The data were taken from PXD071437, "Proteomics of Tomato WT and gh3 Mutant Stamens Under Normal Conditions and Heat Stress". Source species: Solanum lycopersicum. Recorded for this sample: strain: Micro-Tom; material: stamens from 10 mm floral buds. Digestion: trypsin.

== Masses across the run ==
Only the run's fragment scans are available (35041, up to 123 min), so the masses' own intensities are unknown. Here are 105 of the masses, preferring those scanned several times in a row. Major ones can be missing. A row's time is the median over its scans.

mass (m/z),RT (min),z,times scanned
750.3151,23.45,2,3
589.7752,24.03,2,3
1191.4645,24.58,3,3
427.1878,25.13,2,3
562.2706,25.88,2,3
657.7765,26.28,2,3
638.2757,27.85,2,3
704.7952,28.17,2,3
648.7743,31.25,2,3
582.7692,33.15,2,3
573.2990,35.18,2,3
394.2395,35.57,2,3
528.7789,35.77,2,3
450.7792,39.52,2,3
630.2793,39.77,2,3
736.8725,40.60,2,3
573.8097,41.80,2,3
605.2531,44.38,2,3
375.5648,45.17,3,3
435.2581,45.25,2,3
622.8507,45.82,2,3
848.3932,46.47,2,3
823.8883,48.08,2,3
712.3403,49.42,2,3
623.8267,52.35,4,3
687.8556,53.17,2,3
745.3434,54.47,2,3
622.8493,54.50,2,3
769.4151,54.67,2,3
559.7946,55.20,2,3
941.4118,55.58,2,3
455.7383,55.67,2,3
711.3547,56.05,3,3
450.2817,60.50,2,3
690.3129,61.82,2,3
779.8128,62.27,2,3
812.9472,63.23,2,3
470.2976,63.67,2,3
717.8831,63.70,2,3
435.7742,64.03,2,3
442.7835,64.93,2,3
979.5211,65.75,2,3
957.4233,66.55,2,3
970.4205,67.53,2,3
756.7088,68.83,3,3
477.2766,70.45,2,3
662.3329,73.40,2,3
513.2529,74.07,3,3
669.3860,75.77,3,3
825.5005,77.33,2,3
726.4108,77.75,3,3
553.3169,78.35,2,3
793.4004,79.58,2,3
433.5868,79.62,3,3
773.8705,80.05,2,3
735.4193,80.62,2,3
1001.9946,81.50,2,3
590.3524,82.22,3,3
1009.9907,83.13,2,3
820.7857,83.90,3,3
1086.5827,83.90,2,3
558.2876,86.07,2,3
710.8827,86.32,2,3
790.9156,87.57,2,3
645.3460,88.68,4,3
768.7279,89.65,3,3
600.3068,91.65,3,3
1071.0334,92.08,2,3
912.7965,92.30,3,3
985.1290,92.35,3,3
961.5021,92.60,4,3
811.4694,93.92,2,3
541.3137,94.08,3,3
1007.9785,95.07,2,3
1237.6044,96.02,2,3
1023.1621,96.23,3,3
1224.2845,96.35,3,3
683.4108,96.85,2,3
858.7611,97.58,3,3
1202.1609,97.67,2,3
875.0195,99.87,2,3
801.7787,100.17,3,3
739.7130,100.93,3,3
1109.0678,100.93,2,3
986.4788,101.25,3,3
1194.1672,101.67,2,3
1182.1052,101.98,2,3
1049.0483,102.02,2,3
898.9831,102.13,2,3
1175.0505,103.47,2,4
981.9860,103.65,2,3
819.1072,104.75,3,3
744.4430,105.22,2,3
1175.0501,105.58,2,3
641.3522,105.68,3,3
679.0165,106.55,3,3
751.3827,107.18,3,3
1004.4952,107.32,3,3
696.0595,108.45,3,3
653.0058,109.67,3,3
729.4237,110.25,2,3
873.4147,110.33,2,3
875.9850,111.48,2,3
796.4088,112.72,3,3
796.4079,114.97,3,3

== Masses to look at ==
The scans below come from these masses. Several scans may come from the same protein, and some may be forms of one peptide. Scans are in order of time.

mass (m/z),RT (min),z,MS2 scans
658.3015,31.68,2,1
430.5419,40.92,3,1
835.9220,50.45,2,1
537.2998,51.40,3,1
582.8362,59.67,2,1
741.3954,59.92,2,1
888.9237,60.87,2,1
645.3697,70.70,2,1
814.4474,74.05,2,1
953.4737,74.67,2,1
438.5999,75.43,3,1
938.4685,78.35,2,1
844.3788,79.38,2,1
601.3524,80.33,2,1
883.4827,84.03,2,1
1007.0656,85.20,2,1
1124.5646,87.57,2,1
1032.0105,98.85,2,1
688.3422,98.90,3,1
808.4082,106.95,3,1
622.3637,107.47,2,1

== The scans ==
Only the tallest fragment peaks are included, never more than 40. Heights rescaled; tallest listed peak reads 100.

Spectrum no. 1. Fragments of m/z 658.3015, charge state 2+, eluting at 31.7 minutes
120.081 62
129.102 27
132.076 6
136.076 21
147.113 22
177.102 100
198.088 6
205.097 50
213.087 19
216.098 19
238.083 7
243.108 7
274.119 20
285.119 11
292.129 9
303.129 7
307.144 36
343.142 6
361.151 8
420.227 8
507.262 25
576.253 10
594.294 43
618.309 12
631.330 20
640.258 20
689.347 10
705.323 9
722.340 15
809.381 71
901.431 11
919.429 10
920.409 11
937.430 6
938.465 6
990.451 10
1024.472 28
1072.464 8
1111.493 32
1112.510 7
Suggested sequence: GFSSQSQSSLC(+57.02)K (high, 99%)
Marked peaks:
immonium F: 120.081
y1-H2O: 129.102
y1: 147.113
a2: 177.102
internal SQ-H2O: 198.088
b2: 205.097
internal SQ: 216.098
b3-H2O: 274.119
internal SSQ-H2O: 285.119
b3: 292.129
internal SSQ: 303.129
y2: 307.144
b4-H2O: 361.151
y3: 420.227
y4: 507.262
y5: 594.294
y6-NH3: 705.323
y6: 722.340
y7: 809.381
y8-H2O: 919.429
y8-NH3: 920.409
y8: 937.430
y9: 1024.472
y10: 1111.493

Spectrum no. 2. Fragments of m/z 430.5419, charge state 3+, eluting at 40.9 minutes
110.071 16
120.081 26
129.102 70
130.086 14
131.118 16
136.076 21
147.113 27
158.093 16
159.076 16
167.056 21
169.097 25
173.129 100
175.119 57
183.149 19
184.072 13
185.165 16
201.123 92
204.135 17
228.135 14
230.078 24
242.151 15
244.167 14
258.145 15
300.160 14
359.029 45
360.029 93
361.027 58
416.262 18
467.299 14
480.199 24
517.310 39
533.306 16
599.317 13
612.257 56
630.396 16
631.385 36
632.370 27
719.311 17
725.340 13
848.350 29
Suggested sequence: SLLQEDEYHR (fairly high, 90%)
Marked peaks:
immonium H: 110.071
immonium Y: 136.076
y1-NH3: 158.093
a2: 173.129
y1: 175.119
b2: 201.123
y7-NH3++: 480.199
y5: 719.311
y6: 848.350

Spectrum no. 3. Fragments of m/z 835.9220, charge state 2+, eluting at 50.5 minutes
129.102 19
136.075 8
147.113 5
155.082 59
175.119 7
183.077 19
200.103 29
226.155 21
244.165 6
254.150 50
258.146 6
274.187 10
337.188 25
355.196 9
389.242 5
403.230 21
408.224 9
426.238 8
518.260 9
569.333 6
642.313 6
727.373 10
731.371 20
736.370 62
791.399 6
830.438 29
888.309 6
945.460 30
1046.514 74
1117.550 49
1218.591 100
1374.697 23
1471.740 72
Suggested sequence: AQPGVTATDVNVDEVR (high, 99%)
Marked peaks:
internal PG: 155.082
y1: 175.119
b2-NH3: 183.077
b2: 200.103
internal PGV: 254.150
internal GVT: 258.146
y2: 274.187
internal PGVT: 355.196
y3: 403.230
internal PGVTA: 426.238
y4: 518.260
y14-H2O++: 727.373
y6: 731.371
y14++: 736.370
y15-H2O++: 791.399
y7: 830.438
y8: 945.460
y9: 1046.514
y10: 1117.550
y11: 1218.591
y13: 1374.697
y14: 1471.740

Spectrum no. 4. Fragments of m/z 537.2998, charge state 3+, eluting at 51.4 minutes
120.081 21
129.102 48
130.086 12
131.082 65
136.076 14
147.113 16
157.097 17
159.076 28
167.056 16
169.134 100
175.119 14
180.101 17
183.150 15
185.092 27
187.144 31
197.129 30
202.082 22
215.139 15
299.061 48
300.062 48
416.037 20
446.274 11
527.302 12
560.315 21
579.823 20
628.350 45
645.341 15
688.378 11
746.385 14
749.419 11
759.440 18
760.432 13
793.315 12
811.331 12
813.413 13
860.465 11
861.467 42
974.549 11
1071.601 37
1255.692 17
Suggested sequence: SAPVPSPLTQDELKK (high, 99%)
Marked peaks:
y1-H2O: 129.102
y1-NH3: 130.086
a2: 131.082
y1: 147.113
b2: 159.076
y9-H2O++: 527.302
y10++: 579.823
y11++: 628.350
b8: 749.419
y7: 861.467
y8: 974.549
y9: 1071.601
y11: 1255.692

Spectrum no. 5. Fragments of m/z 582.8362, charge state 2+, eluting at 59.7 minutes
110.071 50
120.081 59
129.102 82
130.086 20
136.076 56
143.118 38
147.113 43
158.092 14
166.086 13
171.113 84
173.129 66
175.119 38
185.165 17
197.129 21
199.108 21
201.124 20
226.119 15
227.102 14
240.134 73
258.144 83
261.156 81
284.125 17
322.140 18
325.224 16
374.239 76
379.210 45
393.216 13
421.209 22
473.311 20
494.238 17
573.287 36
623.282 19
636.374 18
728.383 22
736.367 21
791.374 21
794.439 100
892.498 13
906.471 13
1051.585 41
Suggested sequence: LGSLGTYVINK (high, 99%)
Marked peaks:
y1-H2O: 129.102
y1-NH3: 130.086
immonium Y: 136.076
a2: 143.118
y1: 147.113
b2: 171.113
internal SL-CO: 173.129
internal SL: 201.124
b3-H2O: 240.134
b3: 258.144
y2: 261.156
internal GTY: 322.140
y3: 374.239
internal GTYV: 421.209
y4: 473.311
y5: 636.374
y7: 794.439
y10: 1051.585

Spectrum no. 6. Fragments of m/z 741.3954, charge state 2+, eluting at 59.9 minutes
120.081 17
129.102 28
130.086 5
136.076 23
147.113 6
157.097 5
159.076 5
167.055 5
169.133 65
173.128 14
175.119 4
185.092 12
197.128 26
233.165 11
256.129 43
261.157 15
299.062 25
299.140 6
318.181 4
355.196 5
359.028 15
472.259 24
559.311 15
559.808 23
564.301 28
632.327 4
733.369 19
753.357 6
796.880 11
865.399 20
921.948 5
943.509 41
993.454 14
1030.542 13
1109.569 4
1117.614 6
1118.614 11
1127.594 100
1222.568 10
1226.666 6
Relative to scan 4, the neutral mass is about 128.10 Da lighter. Recurring here: scan 4's b2 and y1. Shifted by that mass, divided by the ion's charge: scan 4's y7 to 733.369 (y6 here), y9 to 943.509 (y8 here), y11 to 1127.594 (y10 here), y11++ to 564.301 (y10++ here).
Suggested sequence: SAPVPSPLTQDELK (high, 99%)
Marked peaks:
y1-H2O: 129.102
y1-NH3: 130.086
y1: 147.113
internal PS-CO: 157.097
b2: 159.076
internal PV-CO: 169.133
internal PS: 185.092
internal PV: 197.128
b3: 256.129
b4: 355.196
y8++: 472.259
y10++: 564.301
y5: 632.327
y6: 733.369
y8: 943.509
y9: 1030.542
y10: 1127.594
y11: 1226.666

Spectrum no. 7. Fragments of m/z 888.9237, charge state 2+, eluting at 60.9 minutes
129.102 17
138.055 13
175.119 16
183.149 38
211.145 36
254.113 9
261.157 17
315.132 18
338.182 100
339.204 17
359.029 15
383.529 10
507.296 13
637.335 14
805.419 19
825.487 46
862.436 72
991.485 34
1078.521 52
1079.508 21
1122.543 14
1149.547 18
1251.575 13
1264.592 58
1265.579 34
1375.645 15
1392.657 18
Suggested sequence: SSPLQDASEGPAAIDYR (high, 99%)
Marked peaks:
y1: 175.119
internal PL-CO: 183.149
internal PL: 211.145
b3-H2O: 254.113
internal QDA: 315.132
y2: 338.182
internal PLQ: 339.204
y5: 637.335
y7: 805.419
y8: 862.436
y9: 991.485
y10: 1078.521
y11: 1149.547
y12: 1264.592
y13: 1392.657

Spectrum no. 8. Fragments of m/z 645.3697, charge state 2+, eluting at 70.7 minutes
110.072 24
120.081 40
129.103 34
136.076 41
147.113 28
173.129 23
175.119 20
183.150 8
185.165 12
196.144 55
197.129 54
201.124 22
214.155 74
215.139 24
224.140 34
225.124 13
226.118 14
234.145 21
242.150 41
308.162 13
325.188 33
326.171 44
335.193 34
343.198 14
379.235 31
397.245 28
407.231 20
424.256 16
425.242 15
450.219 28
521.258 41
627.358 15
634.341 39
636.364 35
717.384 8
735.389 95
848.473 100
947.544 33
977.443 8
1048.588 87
Suggested sequence: QLTVLTLADTSK (high, 99%)
Marked peaks:
y1-H2O: 129.103
y1: 147.113
internal TV-CO: 173.129
internal LT-H2O: 197.129
internal TV: 201.124
a2: 214.155
internal LT: 215.139
b2-H2O: 224.140
b2-NH3: 225.124
y2: 234.145
b2: 242.150
b3-H2O: 325.188
b3-NH3: 326.171
y3: 335.193
b3: 343.198
b4-H2O: 424.256
b4-NH3: 425.242
y4: 450.219
y5: 521.258
y6: 634.341
p-H2O++: 636.364
y7-H2O: 717.384
y7: 735.389
y8: 848.473
y9: 947.544
y10: 1048.588

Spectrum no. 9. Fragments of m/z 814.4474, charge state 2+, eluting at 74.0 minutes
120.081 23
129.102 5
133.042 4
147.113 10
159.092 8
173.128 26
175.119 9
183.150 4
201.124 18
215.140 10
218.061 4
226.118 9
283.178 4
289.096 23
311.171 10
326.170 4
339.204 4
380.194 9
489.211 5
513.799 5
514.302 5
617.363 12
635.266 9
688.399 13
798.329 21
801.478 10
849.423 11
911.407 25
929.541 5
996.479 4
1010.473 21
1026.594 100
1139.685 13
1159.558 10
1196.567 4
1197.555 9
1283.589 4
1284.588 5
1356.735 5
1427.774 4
Suggested sequence: SIAGC(+57.02)LPQLASAQALK (high, 99%)
Marked peaks:
y1-H2O: 129.102
immonium C(cam): 133.042
y1: 147.113
a2: 173.128
b2: 201.124
internal GC(+57.02): 218.061
internal PQ: 226.118
internal AGC(+57.02): 289.096
b4-H2O: 311.171
internal LPQ: 339.204
b5: 489.211
y10++: 513.799
y10++ iso1: 514.302
y6: 617.363
y7: 688.399
y8: 801.478
y9: 929.541
y10: 1026.594
y11: 1139.685
y13: 1356.735
y14: 1427.774
Likely interfering peptide: ELTSWVIYSDEER (2+), giving y1 175.119, y5 635.266, y6 798.329, y7 911.407, y8 1010.473, y9 1196.567, y10 1283.589

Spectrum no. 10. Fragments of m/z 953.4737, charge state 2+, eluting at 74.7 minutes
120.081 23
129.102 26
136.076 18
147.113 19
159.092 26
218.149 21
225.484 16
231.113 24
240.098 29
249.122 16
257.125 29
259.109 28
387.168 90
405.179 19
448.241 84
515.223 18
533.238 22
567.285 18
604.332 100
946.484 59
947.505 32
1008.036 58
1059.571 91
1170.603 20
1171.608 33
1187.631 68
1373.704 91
Suggested sequence: EFQQWQIDNIGVTEAK (high, 99%)
Marked peaks:
immonium F: 120.081
y1-H2O: 129.102
y1: 147.113
immonium W: 159.092
y2: 218.149
a2: 249.122
internal QQ: 257.125
b2-H2O: 259.109
b3-H2O: 387.168
b3: 405.179
y4: 448.241
b4-H2O: 515.223
b4: 533.238
y6: 604.332
y9: 946.484
y10: 1059.571
y11-NH3: 1170.603
y11: 1187.631
y12: 1373.704

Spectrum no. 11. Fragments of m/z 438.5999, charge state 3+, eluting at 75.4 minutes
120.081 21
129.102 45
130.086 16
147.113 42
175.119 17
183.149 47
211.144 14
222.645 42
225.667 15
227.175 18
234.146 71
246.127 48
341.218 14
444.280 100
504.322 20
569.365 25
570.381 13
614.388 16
Suggested sequence: KVLLDMGLPLSK (fairly high, 90%)
Marked peaks:
y1-H2O: 129.102
y1-NH3: 130.086
y1: 147.113
b2-NH3: 211.144
y4++: 222.645
internal LL: 227.175
y2: 234.146
y4: 444.280
b5: 569.365
y6: 614.388

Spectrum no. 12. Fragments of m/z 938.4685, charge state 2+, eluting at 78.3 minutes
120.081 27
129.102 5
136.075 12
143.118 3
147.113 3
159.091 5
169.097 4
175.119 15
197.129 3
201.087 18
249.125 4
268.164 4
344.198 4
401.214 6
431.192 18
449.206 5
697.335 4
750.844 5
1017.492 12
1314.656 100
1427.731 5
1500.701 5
Suggested sequence: AEFTLPSITAEESVPER (fairly high, 90%)
Marked peaks:
immonium F: 120.081
y1: 175.119
internal VP: 197.129
b2: 201.087
internal FT: 249.125
y3: 401.214
b4-H2O: 431.192
b4: 449.206
y9: 1017.492
y12: 1314.656
y13: 1427.731

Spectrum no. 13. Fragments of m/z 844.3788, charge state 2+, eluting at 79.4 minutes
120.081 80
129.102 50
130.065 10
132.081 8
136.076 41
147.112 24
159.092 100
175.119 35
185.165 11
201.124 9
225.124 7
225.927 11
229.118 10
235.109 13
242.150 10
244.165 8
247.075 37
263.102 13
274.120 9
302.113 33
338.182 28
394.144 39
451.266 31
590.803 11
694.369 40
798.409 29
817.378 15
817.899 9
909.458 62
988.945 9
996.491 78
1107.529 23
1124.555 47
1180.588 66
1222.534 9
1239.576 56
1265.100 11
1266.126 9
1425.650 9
Suggested sequence: FDWDQSSQGWIYR (high, 99%)
Marked peaks:
immonium F: 120.081
immonium Y: 136.076
immonium W: 159.092
y1: 175.119
a2: 235.109
b2: 263.102
internal DW-CO: 274.120
internal DW: 302.113
y2: 338.182
y3: 451.266
y5: 694.369
y7: 909.458
y8: 996.491
y9-NH3: 1107.529
y9: 1124.555
y10: 1239.576
y11: 1425.650

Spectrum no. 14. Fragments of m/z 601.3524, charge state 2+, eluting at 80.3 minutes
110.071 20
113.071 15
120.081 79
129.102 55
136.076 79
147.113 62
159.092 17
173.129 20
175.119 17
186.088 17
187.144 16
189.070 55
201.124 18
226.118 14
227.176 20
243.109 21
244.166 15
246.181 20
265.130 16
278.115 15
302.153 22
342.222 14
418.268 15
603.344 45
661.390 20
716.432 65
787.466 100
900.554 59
Suggested sequence: GMLLALANTGIK (high, 99%)
Marked peaks:
y1-H2O: 129.102
y1: 147.113
internal AN: 186.088
b2: 189.070
internal LL: 227.176
b3: 302.153
y4: 418.268
y6: 603.344
y7: 716.432
y8: 787.466
y9: 900.554

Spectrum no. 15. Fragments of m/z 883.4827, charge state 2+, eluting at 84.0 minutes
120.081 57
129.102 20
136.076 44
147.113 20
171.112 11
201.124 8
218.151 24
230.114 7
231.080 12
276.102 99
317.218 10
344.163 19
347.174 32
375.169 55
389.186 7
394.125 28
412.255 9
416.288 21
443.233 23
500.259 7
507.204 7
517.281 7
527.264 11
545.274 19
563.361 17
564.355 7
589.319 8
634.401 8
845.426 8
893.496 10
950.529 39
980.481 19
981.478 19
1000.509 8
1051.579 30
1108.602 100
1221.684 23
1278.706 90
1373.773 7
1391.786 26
Suggested sequence: SGMVLGLGTGSTAAFVVAK (high, 99%)
Marked peaks:
immonium F: 120.081
y1-H2O: 129.102
y1: 147.113
internal LG: 171.112
y2-NH3: 201.124
y2: 218.151
b3: 276.102
y3: 317.218
a4: 347.174
b4: 375.169
y4: 416.288
y11-H2O++: 517.281
b6-H2O: 527.264
b6: 545.274
y5: 563.361
y6: 634.401
y9: 893.496
y10: 950.529
y11: 1051.579
y12: 1108.602
y13: 1221.684
y14: 1278.706
y15-H2O: 1373.773
y15: 1391.786

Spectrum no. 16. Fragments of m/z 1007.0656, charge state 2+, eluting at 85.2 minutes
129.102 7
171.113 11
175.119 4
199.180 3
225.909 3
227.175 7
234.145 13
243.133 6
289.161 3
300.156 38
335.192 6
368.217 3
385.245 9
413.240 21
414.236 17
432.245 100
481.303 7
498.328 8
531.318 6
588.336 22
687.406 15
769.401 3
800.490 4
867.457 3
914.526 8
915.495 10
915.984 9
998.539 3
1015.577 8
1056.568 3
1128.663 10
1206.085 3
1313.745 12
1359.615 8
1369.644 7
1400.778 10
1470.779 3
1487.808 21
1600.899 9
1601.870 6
Suggested sequence: LGELLSSGQLTNIVGVPTSK (high, 99%)
Marked peaks:
y1-H2O: 129.102
b2: 171.113
internal LL-CO: 199.180
internal LL: 227.175
y2: 234.145
internal EL: 243.133
b3: 300.156
y3: 335.192
a4: 385.245
b4: 413.240
y4-H2O: 414.236
y4: 432.245
y5: 531.318
y6: 588.336
y7: 687.406
y8: 800.490
b9-H2O: 867.457
y9: 914.526
y10: 1015.577
y11: 1128.663
y13: 1313.745
y14: 1400.778
y15-NH3: 1470.779
y15: 1487.808
y16: 1600.899

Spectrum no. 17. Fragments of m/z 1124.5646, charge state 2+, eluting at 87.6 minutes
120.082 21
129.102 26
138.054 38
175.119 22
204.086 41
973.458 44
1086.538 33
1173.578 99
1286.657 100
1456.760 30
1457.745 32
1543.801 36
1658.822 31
Suggested sequence: TDINFNSGILSIEEGAESPVR (fairly high, 90%)
Marked peaks:
immonium F: 120.082
y1: 175.119
y9: 973.458
y10: 1086.538
y11: 1173.578
y12: 1286.657
y14: 1456.760
y15: 1543.801

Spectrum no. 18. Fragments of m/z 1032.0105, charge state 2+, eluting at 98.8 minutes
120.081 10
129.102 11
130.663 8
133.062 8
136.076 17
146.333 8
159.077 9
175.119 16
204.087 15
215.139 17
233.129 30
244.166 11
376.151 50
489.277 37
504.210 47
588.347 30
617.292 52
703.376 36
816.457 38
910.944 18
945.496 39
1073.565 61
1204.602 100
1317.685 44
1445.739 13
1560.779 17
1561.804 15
Suggested sequence: ELPYDQLMQELDVTNVR (high, 99%)
Marked peaks:
immonium Y: 136.076
y1: 175.119
a2: 215.139
internal PYD: 376.151
y4: 489.277
internal PYDQ: 504.210
y5: 588.347
internal PYDQL: 617.292
y6: 703.376
y7: 816.457
y15++: 910.944
y8: 945.496
y9: 1073.565
y10: 1204.602
y11: 1317.685
y12: 1445.739
y13: 1560.779

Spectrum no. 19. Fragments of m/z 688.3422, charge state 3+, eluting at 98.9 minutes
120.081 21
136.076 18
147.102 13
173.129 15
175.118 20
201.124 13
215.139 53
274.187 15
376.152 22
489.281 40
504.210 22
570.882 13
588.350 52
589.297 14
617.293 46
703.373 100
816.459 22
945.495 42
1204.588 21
Same neutral mass as scan 18, in a different charge state and at about the same time. Shared peaks include that scan's y1, y4, y5, y6, y7, y8 and y10.
Suggested sequence: ELPYDQLMQELDVTNVR (high, 99%)
Marked peaks:
immonium Y: 136.076
internal VT-CO: 173.129
y1: 175.118
internal VT: 201.124
a2: 215.139
y2: 274.187
internal PYD: 376.152
y4: 489.281
internal PYDQ: 504.210
y5: 588.350
internal PYDQL: 617.293
y6: 703.373
y7: 816.459
y8: 945.495
y10: 1204.588

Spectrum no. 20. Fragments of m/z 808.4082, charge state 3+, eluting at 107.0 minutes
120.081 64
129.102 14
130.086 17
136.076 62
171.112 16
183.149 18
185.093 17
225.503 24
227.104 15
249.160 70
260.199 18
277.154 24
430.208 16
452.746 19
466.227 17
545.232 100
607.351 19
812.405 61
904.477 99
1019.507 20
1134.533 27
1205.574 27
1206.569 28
Suggested sequence: unknown

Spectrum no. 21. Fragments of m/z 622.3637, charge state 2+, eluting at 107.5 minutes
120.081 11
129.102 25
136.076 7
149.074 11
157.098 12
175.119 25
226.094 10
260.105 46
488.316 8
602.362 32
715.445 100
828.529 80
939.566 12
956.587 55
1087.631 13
Suggested sequence: GVMQILNSIIR (high, 99%)
Marked peaks:
a2: 129.102
b2: 157.098
y1: 175.119
internal MQ: 260.105
y4: 488.316
y5: 602.362
y6: 715.445
y7: 828.529
y8-NH3: 939.566
y8: 956.587
y9: 1087.631

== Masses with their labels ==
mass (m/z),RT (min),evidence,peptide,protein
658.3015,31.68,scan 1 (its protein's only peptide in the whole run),GFSSQSQSSLC(+57.02)K,CCHC-type domain-containing protein (A0A3Q7JCE2) (rests on one peptide)
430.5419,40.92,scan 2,SLLQEDEYHR,ferroxidase (A0A3Q7HBP7)
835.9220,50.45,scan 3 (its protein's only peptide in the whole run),AQPGVTATDVNVDEVR,Rieske domain-containing protein (A0A3Q7JM05) (rests on one peptide)
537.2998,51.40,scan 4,SAPVPSPLTQDELKK,ribose-5-phosphate isomerase (A0A3Q7ENE0)
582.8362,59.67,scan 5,LGSLGTYVINK,ferroxidase (A0A3Q7HBP7)
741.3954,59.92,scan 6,SAPVPSPLTQDELK,ribose-5-phosphate isomerase (A0A3Q7ENE0)
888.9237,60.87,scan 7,SSPLQDASEGPAAIDYR,ferroxidase (A0A3Q7HBP7)
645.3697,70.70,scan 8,QLTVLTLADTSK,PCI domain-containing protein (A0A3Q7F3X6)
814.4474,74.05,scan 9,SIAGC(+57.02)LPQLASAQALK,PCI domain-containing protein (A0A3Q7F3X6)
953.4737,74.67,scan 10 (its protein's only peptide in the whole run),EFQQWQIDNIGVTEAK,AB hydrolase-1 domain-containing protein (A0A3Q7EZJ3) (rests on one peptide)
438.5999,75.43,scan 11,KVLLDMGLPLSK,Aminotransferase class I/classII large domain-containing protein (A0A3Q7GG75)
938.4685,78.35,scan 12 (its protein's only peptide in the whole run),AEFTLPSITAEESVPER,MHD domain-containing protein (A0A3Q7GCW7) (rests on one peptide)
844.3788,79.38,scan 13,FDWDQSSQGWIYR,ferroxidase (A0A3Q7HBP7)
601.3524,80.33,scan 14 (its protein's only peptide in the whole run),GMLLALANTGIK,"glucan endo-1,3-beta-D-glucosidase (A0A3Q7HIY7) (rests on one peptide)"
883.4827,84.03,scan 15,SGMVLGLGTGSTAAFVVAK,ribose-5-phosphate isomerase (A0A3Q7ENE0)
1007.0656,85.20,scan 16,LGELLSSGQLTNIVGVPTSK,ribose-5-phosphate isomerase (A0A3Q7ENE0)
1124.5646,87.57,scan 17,TDINFNSGILSIEEGAESPVR,Uncharacterized protein (A0A3Q7EL06)
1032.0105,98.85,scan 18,ELPYDQLMQELDVTNVR,PCI domain-containing protein (A0A3Q7F3X6)
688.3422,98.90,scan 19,ELPYDQLMQELDVTNVR,PCI domain-containing protein (A0A3Q7F3X6)
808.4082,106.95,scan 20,not assigned,-
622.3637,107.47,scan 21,GVMQILNSIIR,Aminotransferase class I/classII large domain-containing protein (A0A3Q7GG75)

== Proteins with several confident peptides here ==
- Scans 2, 5, 7 and 13: 4 peptides of ferroxidase (LOC101265146, A0A3Q7HBP7). These scans cover residues 64-90, 128-138 and 157-169 of its 194 residues.
- Scans 4, 6, 15 and 16: 4 peptides of ribose-5-phosphate isomerase (LOC101264255, A0A3Q7ENE0). These scans cover residues 53-67 and 79-117 of its 293 residues.
- Scans 8, 9, 18 and 19: 3 peptides of PCI domain-containing protein (LOC101258190, A0A3Q7F3X6). These scans cover residues 79-94 and 97-125 of its 247 residues.
- Scans 11 and 21: 2 peptides of Aminotransferase class I/classII large domain-containing protein (LOC101265236, A0A3Q7GG75). These scans cover residues 142-152 and 268-279 of its 481 residues.